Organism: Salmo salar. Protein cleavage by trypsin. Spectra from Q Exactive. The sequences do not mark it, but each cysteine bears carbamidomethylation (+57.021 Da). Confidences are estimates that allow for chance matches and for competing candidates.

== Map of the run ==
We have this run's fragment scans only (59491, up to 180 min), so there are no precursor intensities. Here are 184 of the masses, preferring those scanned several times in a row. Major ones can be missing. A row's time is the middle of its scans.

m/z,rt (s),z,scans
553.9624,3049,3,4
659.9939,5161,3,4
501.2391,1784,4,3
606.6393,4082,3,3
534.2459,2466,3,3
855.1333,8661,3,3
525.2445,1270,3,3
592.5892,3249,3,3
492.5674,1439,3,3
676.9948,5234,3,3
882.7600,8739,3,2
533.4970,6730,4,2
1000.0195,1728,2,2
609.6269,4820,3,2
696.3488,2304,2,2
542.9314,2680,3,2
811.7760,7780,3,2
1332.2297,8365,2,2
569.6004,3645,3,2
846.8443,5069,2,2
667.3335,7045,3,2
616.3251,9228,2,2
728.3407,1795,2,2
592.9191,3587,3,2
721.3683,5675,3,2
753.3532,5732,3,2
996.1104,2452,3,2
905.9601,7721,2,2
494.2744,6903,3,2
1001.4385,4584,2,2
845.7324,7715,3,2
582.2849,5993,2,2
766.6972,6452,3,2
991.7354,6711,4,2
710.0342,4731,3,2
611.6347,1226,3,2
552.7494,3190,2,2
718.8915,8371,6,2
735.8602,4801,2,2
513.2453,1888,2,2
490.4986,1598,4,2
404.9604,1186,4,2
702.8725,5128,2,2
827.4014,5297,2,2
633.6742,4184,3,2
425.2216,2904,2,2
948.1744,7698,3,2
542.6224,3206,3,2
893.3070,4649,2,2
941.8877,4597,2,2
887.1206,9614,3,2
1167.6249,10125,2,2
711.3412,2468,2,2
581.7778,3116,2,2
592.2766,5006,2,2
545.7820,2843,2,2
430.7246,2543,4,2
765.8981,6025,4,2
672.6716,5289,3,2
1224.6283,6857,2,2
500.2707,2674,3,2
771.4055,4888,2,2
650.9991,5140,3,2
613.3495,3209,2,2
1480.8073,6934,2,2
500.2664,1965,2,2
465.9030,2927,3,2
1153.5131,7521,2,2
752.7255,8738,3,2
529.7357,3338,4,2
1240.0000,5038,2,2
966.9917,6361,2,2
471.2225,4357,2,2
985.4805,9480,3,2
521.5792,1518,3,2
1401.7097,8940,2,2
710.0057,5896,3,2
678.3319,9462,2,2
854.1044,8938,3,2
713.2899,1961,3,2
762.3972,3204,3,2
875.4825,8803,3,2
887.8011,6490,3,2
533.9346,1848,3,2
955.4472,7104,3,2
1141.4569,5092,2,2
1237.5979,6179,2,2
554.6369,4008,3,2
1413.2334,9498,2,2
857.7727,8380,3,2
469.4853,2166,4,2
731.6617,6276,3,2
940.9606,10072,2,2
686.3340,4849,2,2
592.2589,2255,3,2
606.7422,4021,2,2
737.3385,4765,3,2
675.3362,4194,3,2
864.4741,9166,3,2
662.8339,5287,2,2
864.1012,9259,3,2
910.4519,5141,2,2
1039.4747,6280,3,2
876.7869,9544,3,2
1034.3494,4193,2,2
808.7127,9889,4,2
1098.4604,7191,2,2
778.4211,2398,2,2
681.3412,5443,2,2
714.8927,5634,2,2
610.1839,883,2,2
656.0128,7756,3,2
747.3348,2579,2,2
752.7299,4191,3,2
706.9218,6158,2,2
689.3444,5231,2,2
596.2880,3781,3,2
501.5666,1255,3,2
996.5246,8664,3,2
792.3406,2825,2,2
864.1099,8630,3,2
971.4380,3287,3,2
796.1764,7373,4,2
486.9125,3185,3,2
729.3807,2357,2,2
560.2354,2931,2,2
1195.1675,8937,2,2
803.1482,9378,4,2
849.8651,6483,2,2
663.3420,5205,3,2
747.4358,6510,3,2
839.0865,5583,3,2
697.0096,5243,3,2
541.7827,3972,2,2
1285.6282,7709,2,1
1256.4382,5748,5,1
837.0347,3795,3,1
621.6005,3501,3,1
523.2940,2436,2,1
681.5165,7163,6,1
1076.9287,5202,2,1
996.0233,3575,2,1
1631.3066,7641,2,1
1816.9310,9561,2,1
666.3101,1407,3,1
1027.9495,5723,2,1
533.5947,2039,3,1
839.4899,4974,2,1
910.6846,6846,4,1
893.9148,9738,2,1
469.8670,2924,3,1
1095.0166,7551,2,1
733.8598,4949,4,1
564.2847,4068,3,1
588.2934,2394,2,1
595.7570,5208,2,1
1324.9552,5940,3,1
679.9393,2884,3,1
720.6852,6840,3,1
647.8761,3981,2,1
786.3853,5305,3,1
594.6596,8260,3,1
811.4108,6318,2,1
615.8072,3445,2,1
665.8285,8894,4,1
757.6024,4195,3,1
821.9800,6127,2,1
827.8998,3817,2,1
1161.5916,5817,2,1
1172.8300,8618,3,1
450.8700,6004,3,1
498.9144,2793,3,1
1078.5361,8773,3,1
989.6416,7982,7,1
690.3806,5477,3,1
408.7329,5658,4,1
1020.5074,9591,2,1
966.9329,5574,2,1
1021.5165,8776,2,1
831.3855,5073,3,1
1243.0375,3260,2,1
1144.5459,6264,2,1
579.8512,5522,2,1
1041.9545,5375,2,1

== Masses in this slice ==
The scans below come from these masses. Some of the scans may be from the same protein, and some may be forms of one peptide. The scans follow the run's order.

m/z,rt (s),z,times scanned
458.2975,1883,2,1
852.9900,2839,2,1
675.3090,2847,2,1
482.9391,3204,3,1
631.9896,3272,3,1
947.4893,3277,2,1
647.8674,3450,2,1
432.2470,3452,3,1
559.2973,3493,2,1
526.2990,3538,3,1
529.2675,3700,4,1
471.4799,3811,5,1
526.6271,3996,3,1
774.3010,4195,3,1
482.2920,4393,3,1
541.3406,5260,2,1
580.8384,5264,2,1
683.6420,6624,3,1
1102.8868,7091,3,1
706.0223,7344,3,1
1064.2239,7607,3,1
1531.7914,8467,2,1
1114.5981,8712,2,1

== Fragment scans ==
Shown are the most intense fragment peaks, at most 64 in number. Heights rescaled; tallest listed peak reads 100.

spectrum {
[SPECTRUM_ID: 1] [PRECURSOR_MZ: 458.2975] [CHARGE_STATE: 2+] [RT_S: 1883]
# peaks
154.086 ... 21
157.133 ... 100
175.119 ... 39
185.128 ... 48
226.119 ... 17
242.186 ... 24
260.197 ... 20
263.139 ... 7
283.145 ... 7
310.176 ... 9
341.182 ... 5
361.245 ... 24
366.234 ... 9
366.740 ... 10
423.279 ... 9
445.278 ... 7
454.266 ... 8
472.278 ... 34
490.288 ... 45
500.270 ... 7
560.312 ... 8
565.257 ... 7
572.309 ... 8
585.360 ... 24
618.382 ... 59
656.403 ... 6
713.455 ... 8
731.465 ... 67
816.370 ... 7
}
Suggested sequence: ALLKETLK (99%)
Source protein: Complement C3 (LOC106569365, A0A1S3LZ12)
Matched peaks: 157.133 is a(2) | 185.128 is b(2) | 242.186 is y(2)-H2O | 260.197 is y(2) | 361.245 is y(3) | 366.234 is y(6)^2 | 472.278 is y(4)-H2O | 490.288 is y(4) | 618.382 is y(5) | 656.403 is b(6) | 713.455 is y(6)-H2O | 731.465 is y(6)

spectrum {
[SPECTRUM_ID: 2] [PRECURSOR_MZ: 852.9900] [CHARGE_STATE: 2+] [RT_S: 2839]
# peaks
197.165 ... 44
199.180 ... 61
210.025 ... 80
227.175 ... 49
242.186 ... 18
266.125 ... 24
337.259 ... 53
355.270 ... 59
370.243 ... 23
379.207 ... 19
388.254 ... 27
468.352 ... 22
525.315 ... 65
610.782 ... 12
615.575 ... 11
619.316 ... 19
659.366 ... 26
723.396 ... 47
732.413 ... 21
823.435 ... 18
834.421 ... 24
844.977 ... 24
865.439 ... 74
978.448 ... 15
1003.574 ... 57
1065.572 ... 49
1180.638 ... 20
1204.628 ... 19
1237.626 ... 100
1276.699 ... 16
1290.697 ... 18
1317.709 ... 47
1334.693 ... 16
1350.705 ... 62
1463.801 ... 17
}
Suggested sequence: KLILGDNNQALHQLK (99%)
Source protein: Complement C3 (LOC106569365, A0A1S3LZ12)
Matched peaks: 199.180 is int. LI-CO | 227.175 is int. LI | 242.186 is b(2) | 266.125 is int. HQ | 337.259 is b(3)-H2O | 355.270 is b(3) | 370.243 is y(3)-H2O | 379.207 is int. LHQ | 388.254 is y(3) | 468.352 is b(4) | 525.315 is y(4) | 619.316 is y(11)^2 | 659.366 is b(12)^2 | 723.396 is b(13)^2 | 1065.572 is y(9) | 1237.626 is y(11) | 1317.709 is b(12) | 1350.705 is y(12) | 1463.801 is y(13)

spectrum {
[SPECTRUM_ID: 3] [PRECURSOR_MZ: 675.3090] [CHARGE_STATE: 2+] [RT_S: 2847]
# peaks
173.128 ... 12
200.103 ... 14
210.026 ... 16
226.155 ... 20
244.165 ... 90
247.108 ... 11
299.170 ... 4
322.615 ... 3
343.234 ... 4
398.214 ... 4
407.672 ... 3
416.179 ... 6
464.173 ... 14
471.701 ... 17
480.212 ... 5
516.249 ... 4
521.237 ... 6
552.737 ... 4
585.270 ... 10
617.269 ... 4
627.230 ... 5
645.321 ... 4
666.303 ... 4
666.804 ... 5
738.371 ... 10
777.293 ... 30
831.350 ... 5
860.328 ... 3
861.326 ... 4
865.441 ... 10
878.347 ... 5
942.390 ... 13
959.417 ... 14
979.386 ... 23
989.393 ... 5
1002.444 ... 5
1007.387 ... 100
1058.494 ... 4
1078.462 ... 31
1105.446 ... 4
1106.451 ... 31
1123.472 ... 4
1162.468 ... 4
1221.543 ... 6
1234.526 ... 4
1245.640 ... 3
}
Suggested sequence: [Gln->pyro-Glu]-QRFSCDTEVPK (90%)
Source protein: Complement C3 (LOC106569365, A0A1S3LZ12)
Matched peaks: 226.155 is y(2)-H2O | 244.165 is y(2) | 343.234 is y(3) | 416.179 is y(7)-NH3^2 | 666.303 is p-H2O^2 | 666.804 is p-NH3^2 | 777.293 is b(6) | 831.350 is y(7)-NH3 | 860.328 is b(7)-H2O | 861.326 is b(7)-NH3 | 878.347 is b(7) | 979.386 is a(8) | 989.393 is b(8)-H2O | 1007.387 is b(8) | 1078.462 is a(9) | 1106.451 is b(9) | 1221.543 is y(10)-NH3

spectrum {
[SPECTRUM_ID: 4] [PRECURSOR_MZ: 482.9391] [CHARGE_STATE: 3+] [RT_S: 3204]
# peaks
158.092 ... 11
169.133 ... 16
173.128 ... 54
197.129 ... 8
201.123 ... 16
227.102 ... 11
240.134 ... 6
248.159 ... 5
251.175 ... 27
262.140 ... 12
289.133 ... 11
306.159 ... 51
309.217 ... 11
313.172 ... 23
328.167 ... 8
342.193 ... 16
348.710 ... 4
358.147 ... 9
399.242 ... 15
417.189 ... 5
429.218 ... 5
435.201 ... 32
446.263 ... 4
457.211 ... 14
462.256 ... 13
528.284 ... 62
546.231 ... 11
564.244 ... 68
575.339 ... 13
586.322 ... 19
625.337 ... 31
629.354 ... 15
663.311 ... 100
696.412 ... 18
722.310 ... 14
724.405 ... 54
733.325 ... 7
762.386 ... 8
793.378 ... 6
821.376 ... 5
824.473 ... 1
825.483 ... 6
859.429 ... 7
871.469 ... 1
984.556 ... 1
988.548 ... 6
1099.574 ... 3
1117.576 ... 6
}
Suggested sequence: TVKEYIHLSLDK at M+1 (95%)
Source protein: Complement C3 (LOC106569365, A0A1S3LZ12)
Matched peaks: 173.128 is a(2) | 201.123 is b(2) | 262.140 is y(2) | 462.256 is y(4) | 575.339 is y(5) | 825.483 is y(7) | 871.469 is b(7) | 984.556 is b(8) | 988.548 is y(8) | 1099.574 is y(9)-H2O | 1117.576 is y(9)

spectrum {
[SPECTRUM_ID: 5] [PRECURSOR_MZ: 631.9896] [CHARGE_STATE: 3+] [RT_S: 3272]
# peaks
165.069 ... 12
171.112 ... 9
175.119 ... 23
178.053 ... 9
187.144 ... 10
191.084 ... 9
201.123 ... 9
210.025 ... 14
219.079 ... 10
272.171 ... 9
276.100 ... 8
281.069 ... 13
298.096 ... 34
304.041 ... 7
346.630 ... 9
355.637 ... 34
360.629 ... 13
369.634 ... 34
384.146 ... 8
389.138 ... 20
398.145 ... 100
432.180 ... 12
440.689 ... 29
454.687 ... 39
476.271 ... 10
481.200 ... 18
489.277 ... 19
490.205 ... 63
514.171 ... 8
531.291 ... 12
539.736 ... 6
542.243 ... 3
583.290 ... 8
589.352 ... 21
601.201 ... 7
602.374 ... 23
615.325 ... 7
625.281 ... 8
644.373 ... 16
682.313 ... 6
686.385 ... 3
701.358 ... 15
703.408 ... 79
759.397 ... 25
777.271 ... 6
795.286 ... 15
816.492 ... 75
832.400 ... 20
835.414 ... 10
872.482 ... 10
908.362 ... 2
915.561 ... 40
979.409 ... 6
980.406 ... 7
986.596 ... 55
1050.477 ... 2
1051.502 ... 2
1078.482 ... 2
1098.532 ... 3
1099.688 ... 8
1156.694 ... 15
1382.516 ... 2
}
Suggested sequence: CHTDSHGIAVITINTVR (99%)
Source protein: Complement C3 (LOC106569365, A0A1S3LZ12)
Matched peaks: 171.112 is int. GI | 175.119 is y(1) | 201.123 is int. TV | 298.096 is b(2) | 360.629 is b(6)-H2O^2 | 369.634 is b(6)^2 | 389.138 is b(7)-H2O^2 | 398.145 is b(7)^2 | 454.687 is b(8)^2 | 481.200 is b(9)-H2O^2 | 489.277 is y(4) | 490.205 is b(9)^2 | 514.171 is b(4) | 539.736 is b(10)^2 | 601.201 is b(5) | 686.385 is y(6)-NH3 | 703.408 is y(6) | 777.271 is b(7)-H2O | 795.286 is b(7) | 816.492 is y(7) | 908.362 is b(8) | 915.561 is y(8) | 979.409 is b(9) | 980.406 is b(9) iso1 | 986.596 is y(9) | 1099.688 is y(10) | 1156.694 is y(11)

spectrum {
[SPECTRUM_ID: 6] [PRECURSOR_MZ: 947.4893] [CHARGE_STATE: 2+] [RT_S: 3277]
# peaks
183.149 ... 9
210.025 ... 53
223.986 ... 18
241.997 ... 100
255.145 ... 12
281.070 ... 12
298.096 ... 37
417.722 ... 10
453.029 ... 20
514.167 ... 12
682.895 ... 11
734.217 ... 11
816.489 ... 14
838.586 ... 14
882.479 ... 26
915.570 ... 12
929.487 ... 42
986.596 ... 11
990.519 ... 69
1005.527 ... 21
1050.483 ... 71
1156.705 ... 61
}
Same neutral mass as scan 5, in a different charge state and at about the same time. The peaks in common include scan 5's b(2), b(4), y(7), y(8), y(9) and y(11).
Suggested sequence: CHTDSHGIAVITINTVR (90%)
Source protein: Complement C3 (LOC106569365, A0A1S3LZ12)
Matched peaks: 298.096 is b(2) | 514.167 is b(4) | 816.489 is y(7) | 915.570 is y(8) | 986.596 is y(9) | 1156.705 is y(11)

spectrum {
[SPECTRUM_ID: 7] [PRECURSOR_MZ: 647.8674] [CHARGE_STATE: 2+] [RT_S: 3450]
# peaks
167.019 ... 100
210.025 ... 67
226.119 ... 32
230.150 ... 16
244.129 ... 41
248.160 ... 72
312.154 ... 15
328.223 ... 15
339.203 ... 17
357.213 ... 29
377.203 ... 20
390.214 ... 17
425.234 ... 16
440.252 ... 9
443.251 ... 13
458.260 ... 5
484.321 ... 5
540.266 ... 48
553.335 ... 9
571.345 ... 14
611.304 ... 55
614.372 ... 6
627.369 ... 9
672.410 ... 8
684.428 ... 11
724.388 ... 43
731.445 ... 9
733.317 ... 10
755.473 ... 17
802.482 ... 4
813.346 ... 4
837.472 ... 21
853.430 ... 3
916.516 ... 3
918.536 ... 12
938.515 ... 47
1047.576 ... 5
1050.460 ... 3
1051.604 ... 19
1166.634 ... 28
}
Suggested sequence: KDITLLAYETK (99%)
Source protein: Complement C3 (LOC106569365, A0A1S3LZ12)
Matched peaks: 226.119 is b(2)-H2O | 230.150 is y(2)-H2O | 244.129 is b(2) | 248.160 is y(2) | 328.223 is int. ITL | 339.203 is b(3)-H2O | 357.213 is b(3) | 377.203 is y(3) | 440.252 is b(4)-H2O | 443.251 is int. DITL | 458.260 is b(4) | 540.266 is y(4) | 553.335 is b(5)-H2O | 571.345 is b(5) | 611.304 is y(5) | 684.428 is b(6) | 724.388 is y(6) | 755.473 is b(7) | 837.472 is y(7) | 918.536 is b(8) | 938.515 is y(8) | 1047.576 is b(9) | 1051.604 is y(9) | 1166.634 is y(10)

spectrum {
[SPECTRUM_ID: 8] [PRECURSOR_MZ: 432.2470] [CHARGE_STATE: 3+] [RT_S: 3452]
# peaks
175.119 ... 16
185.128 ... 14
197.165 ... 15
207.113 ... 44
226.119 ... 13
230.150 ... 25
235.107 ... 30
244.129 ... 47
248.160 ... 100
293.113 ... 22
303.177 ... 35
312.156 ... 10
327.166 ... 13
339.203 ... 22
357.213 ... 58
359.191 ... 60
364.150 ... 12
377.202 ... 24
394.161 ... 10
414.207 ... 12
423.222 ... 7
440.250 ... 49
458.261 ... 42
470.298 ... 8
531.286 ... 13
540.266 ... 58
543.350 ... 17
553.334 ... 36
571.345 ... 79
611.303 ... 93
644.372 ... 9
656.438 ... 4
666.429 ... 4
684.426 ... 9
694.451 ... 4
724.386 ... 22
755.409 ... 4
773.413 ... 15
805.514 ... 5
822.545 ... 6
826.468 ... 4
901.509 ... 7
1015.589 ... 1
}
The same neutral mass as scan 7, at another charge and at about the same time. Shared peaks include scan 7's b(4), b(5), b(6), y(2), y(3), y(4), y(5) and y(6).
Suggested sequence: KDITLLAYETK (98%)
Source protein: Complement C3 (LOC106569365, A0A1S3LZ12)
Matched peaks: 185.128 is int. LA | 207.113 is int. AY-CO | 226.119 is b(2)-H2O | 230.150 is y(2)-H2O | 235.107 is int. AY | 244.129 is b(2) | 248.160 is y(2) | 293.113 is int. YE | 339.203 is b(3)-H2O | 357.213 is b(3) | 359.191 is y(3)-H2O | 364.150 is int. AYE | 377.202 is y(3) | 394.161 is int. YET | 440.250 is b(4)-H2O | 458.261 is b(4) | 540.266 is y(4) | 543.350 is a(5) | 553.334 is b(5)-H2O | 571.345 is b(5) | 611.303 is y(5) | 656.438 is a(6) | 684.426 is b(6) | 724.386 is y(6) | 901.509 is b(8)-NH3

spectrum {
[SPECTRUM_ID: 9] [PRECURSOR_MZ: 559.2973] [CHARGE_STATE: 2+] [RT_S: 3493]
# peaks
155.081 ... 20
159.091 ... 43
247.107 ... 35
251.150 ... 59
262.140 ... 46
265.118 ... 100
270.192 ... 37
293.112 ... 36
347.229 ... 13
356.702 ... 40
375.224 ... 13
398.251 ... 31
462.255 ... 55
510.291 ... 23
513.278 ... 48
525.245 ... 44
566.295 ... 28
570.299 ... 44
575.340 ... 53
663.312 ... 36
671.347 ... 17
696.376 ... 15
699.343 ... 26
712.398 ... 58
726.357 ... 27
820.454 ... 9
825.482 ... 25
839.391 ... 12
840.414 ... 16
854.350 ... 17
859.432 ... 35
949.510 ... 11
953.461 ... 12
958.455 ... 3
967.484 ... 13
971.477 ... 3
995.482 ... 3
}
Suggested sequence: EYIHLSLDK (99%)
Source protein: Complement C3 (LOC106569365, A0A1S3LZ12)
Matched peaks: 251.150 is int. IH | 262.140 is y(2) | 265.118 is a(2) | 293.112 is b(2) | 356.702 is y(6)^2 | 375.224 is y(3) | 462.255 is y(4) | 525.245 is b(4)-H2O | 575.340 is y(5) | 712.398 is y(6) | 825.482 is y(7) | 971.477 is b(8)

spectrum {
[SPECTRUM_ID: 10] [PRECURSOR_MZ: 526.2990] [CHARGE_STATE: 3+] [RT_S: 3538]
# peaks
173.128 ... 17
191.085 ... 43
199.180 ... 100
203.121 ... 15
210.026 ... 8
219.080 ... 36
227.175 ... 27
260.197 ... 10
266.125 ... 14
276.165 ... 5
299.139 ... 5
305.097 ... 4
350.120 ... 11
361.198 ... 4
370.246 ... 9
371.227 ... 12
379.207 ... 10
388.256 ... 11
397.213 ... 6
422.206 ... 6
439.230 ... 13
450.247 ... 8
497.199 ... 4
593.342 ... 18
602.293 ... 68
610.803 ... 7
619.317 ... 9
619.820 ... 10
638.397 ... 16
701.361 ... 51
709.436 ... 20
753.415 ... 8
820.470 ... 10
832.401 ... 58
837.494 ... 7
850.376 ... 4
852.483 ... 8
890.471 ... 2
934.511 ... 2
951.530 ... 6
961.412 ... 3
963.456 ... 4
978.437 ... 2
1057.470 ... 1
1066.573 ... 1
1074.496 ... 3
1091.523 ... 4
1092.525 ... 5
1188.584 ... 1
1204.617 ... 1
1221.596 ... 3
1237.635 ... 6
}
Against scan 2, this peptide measures about 128.09 Da lighter. The peaks in common include that scan's y(3), y(11) and y(11)^2. Moved by the same mass: that scan's b(3) to 227.175 (b(2) here).
Suggested sequence: LILGDNNQALHQLK (99%)
Source protein: Complement C3 (LOC106569365, A0A1S3LZ12)
Matched peaks: 199.180 is a(2) | 227.175 is b(2) | 260.197 is y(2) | 370.246 is y(3)-H2O | 371.227 is y(3)-NH3 | 379.207 is int. LHQ | 388.256 is y(3) | 450.247 is int. QALH | 610.803 is y(11)-NH3^2 | 619.317 is y(11)^2 | 619.820 is y(11)^2 iso1 | 638.397 is y(5) | 709.436 is y(6) | 820.470 is y(7)-NH3 | 837.494 is y(7) | 934.511 is y(8)-NH3 | 951.530 is y(8) | 1237.635 is y(11)
Further peaks fit a co-eluting peptide: SMMVYYTR [z=2] - 219.080 is b(2) | 276.165 is y(2) | 350.120 is b(3) | 439.230 is y(3) | 602.293 is y(4) | 701.361 is y(5) | 832.401 is y(6)

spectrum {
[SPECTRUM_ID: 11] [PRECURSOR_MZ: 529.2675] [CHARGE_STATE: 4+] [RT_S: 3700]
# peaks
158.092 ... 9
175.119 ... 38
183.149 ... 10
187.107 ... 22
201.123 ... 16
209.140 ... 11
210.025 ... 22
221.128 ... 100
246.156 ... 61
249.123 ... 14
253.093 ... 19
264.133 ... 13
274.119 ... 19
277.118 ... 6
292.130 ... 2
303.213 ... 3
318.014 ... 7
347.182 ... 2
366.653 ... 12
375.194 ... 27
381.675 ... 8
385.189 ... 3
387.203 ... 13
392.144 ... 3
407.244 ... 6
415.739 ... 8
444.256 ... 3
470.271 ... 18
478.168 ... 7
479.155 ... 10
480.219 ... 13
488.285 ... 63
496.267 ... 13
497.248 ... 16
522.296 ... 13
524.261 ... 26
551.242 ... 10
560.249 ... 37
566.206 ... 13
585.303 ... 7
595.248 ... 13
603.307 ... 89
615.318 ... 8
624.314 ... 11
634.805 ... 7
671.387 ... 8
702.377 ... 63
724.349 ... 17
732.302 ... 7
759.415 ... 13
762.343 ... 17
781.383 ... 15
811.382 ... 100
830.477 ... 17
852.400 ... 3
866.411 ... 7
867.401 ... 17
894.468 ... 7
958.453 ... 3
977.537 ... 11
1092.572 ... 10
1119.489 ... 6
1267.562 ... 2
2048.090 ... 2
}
Suggested sequence: QYLHVQDHDFKVDLEAR at M+1 (99%)
Source protein: Complement C3 (LOC106569365, A0A1S3LZ12)
Matched peaks: 158.092 is y(1)-NH3 | 175.119 is y(1) | 246.156 is y(2) | 253.093 is int. DH | 264.133 is a(2) | 274.119 is b(2)-H2O | 292.130 is b(2) | 375.194 is y(3) | 387.203 is b(3)-H2O | 415.739 is y(7)^2 | 470.271 is y(4)-H2O | 480.219 is int. HVQD | 488.285 is y(4) | 524.261 is b(4)-H2O | 560.249 is b(9)-NH3^2 | 585.303 is y(5)-H2O | 603.307 is y(5) | 615.318 is y(10)^2 | 624.314 is b(5)-NH3 | 702.377 is y(6) | 830.477 is y(7) | 866.411 is b(7)-H2O | 867.401 is b(7)-NH3 | 977.537 is y(8) | 1092.572 is y(9) | 1119.489 is b(9)-NH3

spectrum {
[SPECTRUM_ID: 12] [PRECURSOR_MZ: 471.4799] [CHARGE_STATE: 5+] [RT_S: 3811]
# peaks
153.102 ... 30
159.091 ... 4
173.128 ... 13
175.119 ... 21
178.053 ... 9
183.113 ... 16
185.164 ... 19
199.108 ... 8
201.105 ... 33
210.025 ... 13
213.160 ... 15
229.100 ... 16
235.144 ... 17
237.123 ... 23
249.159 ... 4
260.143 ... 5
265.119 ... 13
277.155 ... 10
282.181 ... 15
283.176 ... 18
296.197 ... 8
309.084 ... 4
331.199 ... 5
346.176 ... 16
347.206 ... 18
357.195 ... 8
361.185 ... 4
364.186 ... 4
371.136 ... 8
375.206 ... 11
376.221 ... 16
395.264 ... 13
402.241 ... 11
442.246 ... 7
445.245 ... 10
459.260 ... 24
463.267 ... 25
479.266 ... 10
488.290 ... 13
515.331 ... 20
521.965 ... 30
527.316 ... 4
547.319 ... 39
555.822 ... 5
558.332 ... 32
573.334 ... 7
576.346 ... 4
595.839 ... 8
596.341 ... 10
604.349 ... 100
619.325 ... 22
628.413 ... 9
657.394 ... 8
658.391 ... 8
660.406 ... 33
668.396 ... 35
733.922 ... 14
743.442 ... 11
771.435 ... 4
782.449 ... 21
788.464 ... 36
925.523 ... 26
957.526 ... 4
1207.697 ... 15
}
Suggested sequence: VLYVTVIPMKPGKHQITVTAR at M+2 (99%)
Source protein: Complement C3 (LOC106569365, A0A1S3LZ12)
Matched peaks: 175.119 is y(1) | 185.164 is a(2) | 201.105 is int. PM-CO | 213.160 is b(2) | 229.100 is int. PM | 249.159 is int. LY-CO | 260.143 is int. MK | 277.155 is int. LY | 283.176 is int. KPG | 346.176 is int. YVT-H2O | 347.206 is y(3) | 357.195 is int. PMK | 364.186 is int. YVT | 376.221 is b(3) | 463.267 is y(8)^2 | 521.965 is b(14)^3 | 527.316 is y(9)^2 | 547.319 is y(5) | 555.822 is y(10)^2 | 558.332 is b(5)-H2O | 576.346 is b(5) | 595.839 is y(11)-NH3^2 | 596.341 is y(11)-NH3^2 iso1 | 604.349 is y(11)^2 | 657.394 is b(6)-H2O | 658.391 is b(6)-H2O iso1 | 660.406 is y(6) | 668.396 is y(12)^2 | 733.922 is y(13)^2 | 771.435 is y(7)-NH3 | 782.449 is b(14)^2 | 788.464 is y(7) | 925.523 is y(8) | 1207.697 is y(11)

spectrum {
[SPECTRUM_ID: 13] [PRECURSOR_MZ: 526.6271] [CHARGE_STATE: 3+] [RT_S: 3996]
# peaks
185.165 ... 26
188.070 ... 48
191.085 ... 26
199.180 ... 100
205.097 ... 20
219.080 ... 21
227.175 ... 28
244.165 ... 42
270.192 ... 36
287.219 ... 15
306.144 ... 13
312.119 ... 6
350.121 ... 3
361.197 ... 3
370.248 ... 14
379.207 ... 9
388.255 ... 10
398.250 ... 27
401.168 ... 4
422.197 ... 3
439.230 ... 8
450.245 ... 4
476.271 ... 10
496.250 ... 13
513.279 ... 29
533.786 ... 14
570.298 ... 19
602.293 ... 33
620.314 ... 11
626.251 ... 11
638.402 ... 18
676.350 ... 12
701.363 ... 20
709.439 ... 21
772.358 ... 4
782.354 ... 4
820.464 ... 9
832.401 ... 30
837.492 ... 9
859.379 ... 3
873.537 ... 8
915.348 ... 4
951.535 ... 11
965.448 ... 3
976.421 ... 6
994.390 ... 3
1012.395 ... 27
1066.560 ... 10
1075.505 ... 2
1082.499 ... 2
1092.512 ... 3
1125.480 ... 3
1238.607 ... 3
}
Relative to scan 10, this peptide measures about 0.98 Da heavier. Recurring here: scan 10's b(2), y(3), y(5), y(6), y(7) and y(8). Moved by the same mass: scan 10's y(11) to 1238.607.
Suggested sequence: LILGDN[Deamidated]NQALHQLK (99%)
Source protein: Complement C3 (LOC106569365, A0A1S3LZ12)
Matched peaks: 199.180 is a(2) | 227.175 is b(2) | 379.207 is int. LHQ | 388.255 is y(3) | 401.168 is int. LGDN[Deamidated] | 450.245 is int. QALH | 476.271 is y(8)^2 | 533.786 is y(9)^2 | 638.402 is y(5) | 676.350 is y(12)^2 | 709.439 is y(6) | 820.464 is y(7)-NH3 | 837.492 is y(7) | 951.535 is y(8) | 1066.560 is y(9) | 1238.607 is y(11)

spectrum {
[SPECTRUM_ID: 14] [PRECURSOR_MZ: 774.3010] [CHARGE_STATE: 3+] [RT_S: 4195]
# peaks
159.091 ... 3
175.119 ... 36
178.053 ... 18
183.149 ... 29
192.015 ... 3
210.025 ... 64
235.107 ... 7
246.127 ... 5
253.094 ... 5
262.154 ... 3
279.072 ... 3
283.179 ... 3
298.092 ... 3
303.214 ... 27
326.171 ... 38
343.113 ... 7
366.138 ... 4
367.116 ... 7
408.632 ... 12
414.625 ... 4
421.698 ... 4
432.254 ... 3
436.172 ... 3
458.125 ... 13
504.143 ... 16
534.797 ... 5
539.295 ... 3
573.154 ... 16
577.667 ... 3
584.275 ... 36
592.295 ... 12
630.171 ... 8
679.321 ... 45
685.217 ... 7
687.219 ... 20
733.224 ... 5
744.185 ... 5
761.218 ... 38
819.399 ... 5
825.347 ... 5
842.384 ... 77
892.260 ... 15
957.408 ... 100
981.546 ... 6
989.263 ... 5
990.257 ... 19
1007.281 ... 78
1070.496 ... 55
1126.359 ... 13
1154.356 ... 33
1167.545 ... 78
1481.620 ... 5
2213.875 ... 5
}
Suggested sequence: CCHDGMMDFPLDYSCEKR (99%)
Source protein: Complement C3 (LOC106569365, A0A1S3LZ12)
Matched peaks: 175.119 is y(1) | 253.094 is int. HD | 303.214 is y(2) | 326.171 is int. PLD | 421.698 is y(6)^2 | 432.254 is y(3) | 458.125 is b(3) | 504.143 is b(8)^2 | 573.154 is b(4) | 584.275 is y(9)^2 | 592.295 is y(4) | 630.171 is b(5) | 679.321 is y(5) | 733.224 is a(6) | 761.218 is b(6) | 825.347 is y(6)-NH3 | 842.384 is y(6) | 892.260 is b(7) | 957.408 is y(7) | 989.263 is b(8)-H2O | 1007.281 is b(8) | 1070.496 is y(8) | 1126.359 is a(9) | 1154.356 is b(9) | 1167.545 is y(9)

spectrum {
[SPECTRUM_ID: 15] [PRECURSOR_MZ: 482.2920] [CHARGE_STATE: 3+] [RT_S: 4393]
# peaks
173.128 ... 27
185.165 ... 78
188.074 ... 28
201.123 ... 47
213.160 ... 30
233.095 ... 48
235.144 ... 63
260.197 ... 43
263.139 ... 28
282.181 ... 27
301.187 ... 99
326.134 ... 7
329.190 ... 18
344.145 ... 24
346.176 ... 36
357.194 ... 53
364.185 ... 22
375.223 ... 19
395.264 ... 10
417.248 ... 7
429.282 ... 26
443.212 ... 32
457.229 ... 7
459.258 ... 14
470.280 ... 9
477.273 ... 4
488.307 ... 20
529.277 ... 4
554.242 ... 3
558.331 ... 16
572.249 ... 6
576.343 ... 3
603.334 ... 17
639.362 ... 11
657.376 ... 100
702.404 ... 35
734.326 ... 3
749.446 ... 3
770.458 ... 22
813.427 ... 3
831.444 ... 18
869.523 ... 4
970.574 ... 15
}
Suggested sequence: VLYVTVIPMKPGK (99%)
Source protein: Complement C3 (LOC106569365, A0A1S3LZ12)
Matched peaks: 185.165 is a(2) | 213.160 is b(2) | 301.187 is y(3) | 329.190 is y(6)^2 | 346.176 is int. YVT-H2O | 357.194 is int. PMK | 364.185 is int. YVT | 429.282 is y(4) | 470.280 is int. IPMK | 477.273 is y(9)-NH3^2 | 558.331 is b(5)-H2O | 576.343 is b(5) | 657.376 is y(6) | 770.458 is y(7) | 869.523 is y(8) | 970.574 is y(9)

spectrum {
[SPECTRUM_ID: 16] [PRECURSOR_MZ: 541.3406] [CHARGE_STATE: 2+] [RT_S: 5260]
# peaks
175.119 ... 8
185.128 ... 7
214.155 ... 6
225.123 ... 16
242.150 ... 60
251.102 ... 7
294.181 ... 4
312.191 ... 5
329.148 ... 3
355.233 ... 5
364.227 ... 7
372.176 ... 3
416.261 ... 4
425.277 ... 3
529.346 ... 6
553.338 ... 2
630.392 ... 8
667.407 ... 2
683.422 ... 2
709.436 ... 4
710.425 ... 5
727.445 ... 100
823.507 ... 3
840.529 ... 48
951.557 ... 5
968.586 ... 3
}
Suggested sequence: IQLPTLLQR (99%)
Source protein: Complement C3 (LOC106569365, A0A1S3LZ12)
Matched peaks: 175.119 is y(1) | 214.155 is a(2) | 225.123 is b(2)-NH3 | 242.150 is b(2) | 294.181 is int. LPT-H2O | 312.191 is int. LPT | 355.233 is b(3) | 364.227 is y(6)^2 | 416.261 is y(3) | 425.277 is int. LPTL | 529.346 is y(4) | 553.338 is b(5) | 630.392 is y(5) | 709.436 is y(6)-H2O | 710.425 is y(6)-NH3 | 727.445 is y(6) | 823.507 is y(7)-NH3 | 840.529 is y(7) | 951.557 is y(8)-NH3 | 968.586 is y(8)

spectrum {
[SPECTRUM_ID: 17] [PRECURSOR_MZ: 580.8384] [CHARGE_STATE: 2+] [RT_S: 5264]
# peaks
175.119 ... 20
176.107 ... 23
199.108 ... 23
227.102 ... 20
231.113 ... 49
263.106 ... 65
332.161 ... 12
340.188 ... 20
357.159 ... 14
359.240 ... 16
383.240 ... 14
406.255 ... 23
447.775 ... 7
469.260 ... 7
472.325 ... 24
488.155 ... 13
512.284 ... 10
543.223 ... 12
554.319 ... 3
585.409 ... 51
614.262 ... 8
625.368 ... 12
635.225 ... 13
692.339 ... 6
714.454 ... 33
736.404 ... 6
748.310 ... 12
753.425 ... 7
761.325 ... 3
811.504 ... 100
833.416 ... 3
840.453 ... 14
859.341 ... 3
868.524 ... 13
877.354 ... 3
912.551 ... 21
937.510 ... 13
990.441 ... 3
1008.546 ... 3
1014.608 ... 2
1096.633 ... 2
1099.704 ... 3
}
Suggested sequence: FTTPELILAR (99%)
Source protein: Complement C3 (LOC106569365, A0A1S3LZ12)
Matched peaks: 175.119 is y(1) | 199.108 is int. TP | 227.102 is int. PE | 231.113 is b(2)-H2O | 332.161 is b(3)-H2O | 340.188 is int. PEL | 359.240 is y(3) | 406.255 is y(7)^2 | 447.775 is y(8)-H2O^2 | 472.325 is y(4) | 585.409 is y(5) | 714.454 is y(6) | 811.504 is y(7) | 912.551 is y(8)
Further peaks fit a co-eluting peptide: TALELFGCDH [z=2] - 488.155 is y(4) | 635.225 is y(5) | 748.310 is y(6) | 877.354 is y(7) | 990.441 is y(8)

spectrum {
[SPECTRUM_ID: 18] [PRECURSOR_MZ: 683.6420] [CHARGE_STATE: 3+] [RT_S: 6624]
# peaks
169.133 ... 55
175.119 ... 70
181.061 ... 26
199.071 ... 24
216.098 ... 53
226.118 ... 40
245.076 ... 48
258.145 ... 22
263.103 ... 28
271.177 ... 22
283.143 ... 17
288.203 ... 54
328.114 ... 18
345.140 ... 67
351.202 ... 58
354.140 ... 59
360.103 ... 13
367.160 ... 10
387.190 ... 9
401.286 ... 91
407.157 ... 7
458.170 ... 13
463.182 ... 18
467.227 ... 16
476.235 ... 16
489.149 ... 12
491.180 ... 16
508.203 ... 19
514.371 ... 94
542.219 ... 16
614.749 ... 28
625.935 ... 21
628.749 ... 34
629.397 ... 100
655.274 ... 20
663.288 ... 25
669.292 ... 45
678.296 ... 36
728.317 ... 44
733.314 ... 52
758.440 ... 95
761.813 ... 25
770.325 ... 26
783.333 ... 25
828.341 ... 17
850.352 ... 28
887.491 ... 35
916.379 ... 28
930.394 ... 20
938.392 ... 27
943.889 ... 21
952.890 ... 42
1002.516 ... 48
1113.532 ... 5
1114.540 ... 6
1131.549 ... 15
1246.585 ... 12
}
Suggested sequence: TNEYFFDEDEEDIIIR at M+1 (99%)
Source protein: Complement C3 (LOC106569365, A0A1S3LZ12)
Matched peaks: 175.119 is y(1) | 199.071 is b(2)-NH3 | 216.098 is b(2) | 245.076 is int. DE | 263.103 is int. FD | 271.177 is y(2)-NH3 | 288.203 is y(2) | 328.114 is b(3)-NH3 | 345.140 is b(3) | 360.103 is int. DED | 401.286 is y(3) | 407.157 is int. NEY | 489.149 is int. DEDE | 491.180 is b(4)-NH3 | 508.203 is b(4) | 514.371 is y(4) | 629.397 is y(5) | 655.274 is b(5) | 758.440 is y(6) | 887.491 is y(7) | 1002.516 is y(8) | 1113.532 is y(9)-H2O | 1114.540 is y(9)-H2O iso1 | 1131.549 is y(9) | 1246.585 is y(10)

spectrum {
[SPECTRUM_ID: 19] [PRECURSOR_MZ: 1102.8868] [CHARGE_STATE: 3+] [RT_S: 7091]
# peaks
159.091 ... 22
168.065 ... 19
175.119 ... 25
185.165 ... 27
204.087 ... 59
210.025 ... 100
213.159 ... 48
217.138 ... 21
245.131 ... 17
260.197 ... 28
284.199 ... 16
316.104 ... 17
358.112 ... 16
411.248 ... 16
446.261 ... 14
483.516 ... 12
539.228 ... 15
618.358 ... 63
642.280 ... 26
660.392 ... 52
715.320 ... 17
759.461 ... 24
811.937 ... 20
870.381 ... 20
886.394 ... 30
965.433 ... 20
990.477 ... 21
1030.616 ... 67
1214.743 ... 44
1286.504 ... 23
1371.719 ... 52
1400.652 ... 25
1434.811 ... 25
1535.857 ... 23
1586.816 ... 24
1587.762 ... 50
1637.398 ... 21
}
Suggested sequence: TSTGGTHWGGNDDKGVEATGYALSALVTLGELK at M+1 (90%)
Source protein: Complement C3 (LOC106569365, A0A1S3LZ12)
Matched peaks: 159.091 is imm(W) | 260.197 is y(2) | 284.199 is int. ALV | 446.261 is y(4) | 642.280 is b(7) | 660.392 is y(6) | 759.461 is y(7) | 1030.616 is y(10) | 1214.743 is y(12) | 1286.504 is b(13) | 1434.811 is y(14) | 1535.857 is y(15)

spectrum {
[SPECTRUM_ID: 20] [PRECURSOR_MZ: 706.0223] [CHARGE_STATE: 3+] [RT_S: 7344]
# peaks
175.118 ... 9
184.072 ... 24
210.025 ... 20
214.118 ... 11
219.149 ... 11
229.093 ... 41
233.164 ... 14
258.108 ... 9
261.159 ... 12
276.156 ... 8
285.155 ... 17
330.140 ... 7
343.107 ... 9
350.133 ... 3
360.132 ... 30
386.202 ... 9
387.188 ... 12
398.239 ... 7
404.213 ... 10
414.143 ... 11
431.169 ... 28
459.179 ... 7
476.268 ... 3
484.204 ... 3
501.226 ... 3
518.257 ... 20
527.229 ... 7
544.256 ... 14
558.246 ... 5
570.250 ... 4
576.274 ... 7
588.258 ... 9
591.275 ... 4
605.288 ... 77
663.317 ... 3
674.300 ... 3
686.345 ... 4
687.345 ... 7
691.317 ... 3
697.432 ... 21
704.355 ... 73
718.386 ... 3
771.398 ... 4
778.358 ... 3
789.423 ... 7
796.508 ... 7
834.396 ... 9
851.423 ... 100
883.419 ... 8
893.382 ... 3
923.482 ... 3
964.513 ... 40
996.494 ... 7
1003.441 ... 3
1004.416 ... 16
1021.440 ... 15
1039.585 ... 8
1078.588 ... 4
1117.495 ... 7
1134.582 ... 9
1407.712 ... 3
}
Suggested sequence: NNM[Oxidation]AIFSDAGLLFVSNQEK at M+2 (90%)
Source protein: Complement C3 (LOC106569365, A0A1S3LZ12)
Matched peaks: 229.093 is b(2) | 233.164 is int. IF-CO | 258.108 is int. QE | 261.159 is int. IF | 276.156 is y(2) | 330.140 is int. SNQ | 350.133 is int. FSD | 386.202 is y(3)-H2O | 387.188 is y(3)-NH3 | 404.213 is y(3) | 501.226 is y(4)-NH3 | 518.257 is y(4) | 588.258 is y(5)-NH3 | 605.288 is y(5) | 686.345 is y(6)-H2O | 687.345 is y(6)-H2O iso1 | 704.355 is y(6) | 834.396 is y(7)-NH3 | 851.423 is y(7) | 964.513 is y(8) | 1407.712 is y(13)

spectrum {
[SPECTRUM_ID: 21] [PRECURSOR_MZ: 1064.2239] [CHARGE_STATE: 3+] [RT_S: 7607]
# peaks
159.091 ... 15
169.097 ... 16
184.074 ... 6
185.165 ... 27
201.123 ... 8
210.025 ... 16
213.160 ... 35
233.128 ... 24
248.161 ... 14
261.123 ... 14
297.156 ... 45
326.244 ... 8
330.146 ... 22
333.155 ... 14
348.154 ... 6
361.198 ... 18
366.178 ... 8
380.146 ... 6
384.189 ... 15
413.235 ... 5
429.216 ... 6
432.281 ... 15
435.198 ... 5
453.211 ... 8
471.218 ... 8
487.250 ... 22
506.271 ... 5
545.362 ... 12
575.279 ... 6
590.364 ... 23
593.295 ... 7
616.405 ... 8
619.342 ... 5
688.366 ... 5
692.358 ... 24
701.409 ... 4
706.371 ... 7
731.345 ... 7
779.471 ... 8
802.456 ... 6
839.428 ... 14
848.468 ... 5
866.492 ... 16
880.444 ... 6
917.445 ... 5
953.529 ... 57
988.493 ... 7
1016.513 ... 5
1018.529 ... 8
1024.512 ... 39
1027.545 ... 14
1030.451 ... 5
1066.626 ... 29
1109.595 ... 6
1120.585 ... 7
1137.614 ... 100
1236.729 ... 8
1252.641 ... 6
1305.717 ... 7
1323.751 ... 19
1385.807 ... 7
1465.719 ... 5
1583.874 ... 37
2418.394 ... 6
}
Suggested sequence: KASEYIFNALPAQSSPYSVAISSYALALTK (99%)
Source protein: Complement C3 (LOC106569365, A0A1S3LZ12)
Matched peaks: 169.097 is int. PA | 201.123 is int. IS | 233.128 is int. PY-CO | 248.161 is y(2) | 261.123 is int. PY | 297.156 is int. PAQ | 330.146 is int. SPY-H2O | 333.155 is int. FNA | 348.154 is int. SPY | 380.146 is int. SEY | 384.189 is int. PAQS | 432.281 is y(4) | 471.218 is int. PAQSS | 545.362 is y(5) | 616.405 is y(6) | 692.358 is b(6) | 779.471 is y(7) | 839.428 is b(7) | 866.492 is y(8) | 953.529 is y(9) | 1018.529 is b(19)-H2O^2 | 1024.512 is b(9) | 1027.545 is y(20)^2 | 1066.626 is y(10) | 1109.595 is a(10) | 1120.585 is b(10)-NH3 | 1137.614 is b(10) | 1236.729 is y(12) | 1305.717 is y(13)-H2O | 1323.751 is y(13) | 1583.874 is y(15)

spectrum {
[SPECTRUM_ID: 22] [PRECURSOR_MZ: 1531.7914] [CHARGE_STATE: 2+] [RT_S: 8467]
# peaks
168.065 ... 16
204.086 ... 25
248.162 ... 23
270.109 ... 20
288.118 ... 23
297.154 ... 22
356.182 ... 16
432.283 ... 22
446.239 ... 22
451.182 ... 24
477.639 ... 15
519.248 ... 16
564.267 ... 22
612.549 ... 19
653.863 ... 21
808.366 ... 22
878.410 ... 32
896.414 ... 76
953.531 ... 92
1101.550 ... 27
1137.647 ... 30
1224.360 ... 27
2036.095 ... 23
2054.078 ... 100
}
Relative to scan 21, this peptide measures about 128.08 Da lighter. Recurring here: scan 21's y(2), y(4) and y(9). Shifted by that mass: scan 21's b(6) to 564.267 (b(5) here), b(9) to 896.414 (b(8) here).
Suggested sequence: ASEYIFNALPAQSSPYSVAISSYALALTK (90%)
Source protein: Complement C3 (LOC106569365, A0A1S3LZ12)
Matched peaks: 248.162 is y(2) | 270.109 is b(3)-H2O | 288.118 is b(3) | 297.154 is int. PAQ | 432.283 is y(4) | 446.239 is int. IFNA | 451.182 is b(4) | 564.267 is b(5) | 878.410 is b(8)-H2O | 896.414 is b(8) | 953.531 is y(9) | 1137.647 is y(11) | 2036.095 is y(20)-H2O | 2054.078 is y(20)

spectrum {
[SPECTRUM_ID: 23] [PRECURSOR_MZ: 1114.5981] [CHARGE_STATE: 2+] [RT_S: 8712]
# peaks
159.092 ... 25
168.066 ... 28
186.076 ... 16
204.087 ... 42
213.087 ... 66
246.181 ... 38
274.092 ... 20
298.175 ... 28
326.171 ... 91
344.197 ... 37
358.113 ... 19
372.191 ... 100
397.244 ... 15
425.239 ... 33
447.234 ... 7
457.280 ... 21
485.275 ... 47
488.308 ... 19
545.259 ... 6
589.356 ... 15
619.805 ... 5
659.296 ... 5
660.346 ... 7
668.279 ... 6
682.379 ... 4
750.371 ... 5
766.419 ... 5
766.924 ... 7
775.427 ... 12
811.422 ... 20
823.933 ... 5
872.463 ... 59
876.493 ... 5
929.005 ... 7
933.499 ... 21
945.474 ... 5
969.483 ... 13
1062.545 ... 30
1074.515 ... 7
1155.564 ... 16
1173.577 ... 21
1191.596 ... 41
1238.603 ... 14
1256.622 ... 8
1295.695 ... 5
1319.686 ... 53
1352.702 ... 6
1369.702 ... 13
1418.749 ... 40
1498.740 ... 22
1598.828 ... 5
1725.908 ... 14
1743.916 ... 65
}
Suggested sequence: [Gln->pyro-Glu]-QFLLPDIVKEEGTWTLEVK (99%)
Source protein: Complement C3 (LOC106569365, A0A1S3LZ12)
Matched peaks: 159.092 is imm(W) | 213.087 is int. PD | 246.181 is y(2) | 326.171 is int. LPD | 344.197 is a(3) | 372.191 is b(3) | 425.239 is int. PDIV | 457.280 is a(4) | 485.275 is b(4) | 488.308 is y(4) | 589.356 is y(5) | 660.346 is y(11)^2 | 682.379 is int. PDIVKE | 766.419 is y(13)^2 | 766.924 is y(13)^2 iso1 | 775.427 is y(6) | 811.422 is b(14)-H2O^2 | 823.933 is y(14)^2 | 872.463 is y(15)^2 | 929.005 is y(16)^2 | 933.499 is y(8) | 1062.545 is y(9) | 1173.577 is y(10)-H2O | 1191.596 is y(10) | 1295.695 is b(11) | 1319.686 is y(11) | 1352.702 is b(12) | 1418.749 is y(12) | 1725.908 is y(15)-H2O | 1743.916 is y(15)

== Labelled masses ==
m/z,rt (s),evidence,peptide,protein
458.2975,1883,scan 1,ALLKETLK,Complement C3 (A0A1S3LZ12)
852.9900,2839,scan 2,KLILGDNNQALHQLK,Complement C3 (A0A1S3LZ12)
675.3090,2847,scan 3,[Gln->pyro-Glu]-QRFSCDTEVPK,Complement C3 (A0A1S3LZ12)
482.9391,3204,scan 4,TVKEYIHLSLDK at M+1,Complement C3 (A0A1S3LZ12)
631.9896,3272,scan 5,CHTDSHGIAVITINTVR,Complement C3 (A0A1S3LZ12)
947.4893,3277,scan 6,CHTDSHGIAVITINTVR,Complement C3 (A0A1S3LZ12)
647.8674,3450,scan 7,KDITLLAYETK,Complement C3 (A0A1S3LZ12)
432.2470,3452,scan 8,KDITLLAYETK,Complement C3 (A0A1S3LZ12)
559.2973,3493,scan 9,EYIHLSLDK,Complement C3 (A0A1S3LZ12)
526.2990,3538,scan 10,LILGDNNQALHQLK,Complement C3 (A0A1S3LZ12)
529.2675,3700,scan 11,QYLHVQDHDFKVDLEAR at M+1,Complement C3 (A0A1S3LZ12)
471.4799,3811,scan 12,VLYVTVIPMKPGKHQITVTAR at M+2,Complement C3 (A0A1S3LZ12)
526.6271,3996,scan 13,LILGDN[Deamidated]NQALHQLK,Complement C3 (A0A1S3LZ12)
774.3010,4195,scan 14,CCHDGMMDFPLDYSCEKR,Complement C3 (A0A1S3LZ12)
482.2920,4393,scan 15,VLYVTVIPMKPGK,Complement C3 (A0A1S3LZ12)
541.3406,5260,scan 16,IQLPTLLQR,Complement C3 (A0A1S3LZ12)
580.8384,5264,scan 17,FTTPELILAR,Complement C3 (A0A1S3LZ12)
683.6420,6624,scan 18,TNEYFFDEDEEDIIIR at M+1,Complement C3 (A0A1S3LZ12)
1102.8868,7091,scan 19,TSTGGTHWGGNDDKGVEATGYALSALVTLGELK at M+1,Complement C3 (A0A1S3LZ12)
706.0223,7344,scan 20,NNM[Oxidation]AIFSDAGLLFVSNQEK at M+2,Complement C3 (A0A1S3LZ12)
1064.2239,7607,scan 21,KASEYIFNALPAQSSPYSVAISSYALALTK,Complement C3 (A0A1S3LZ12)
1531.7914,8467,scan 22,ASEYIFNALPAQSSPYSVAISSYALALTK,Complement C3 (A0A1S3LZ12)
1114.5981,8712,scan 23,[Gln->pyro-Glu]-QFLLPDIVKEEGTWTLEVK,Complement C3 (A0A1S3LZ12)

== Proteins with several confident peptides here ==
- Scans 1, 2, 3, 4, 5, 6, 7, 8, 9, 10, 11, 12, 13, 14, 15, 16, 17, 18, 19, 20, 21, 22 and 23: 20 peptides of Complement C3 (LOC106569365, A0A1S3LZ12). These scans cover residues 69-83, 184-202, 234-250, 275-283, 390-406, 431-453, 504-511, 624-642, 647-657, 683-700, 728-753, 885-905, 1153-1182 and 1197-1229 of its 1642 residues.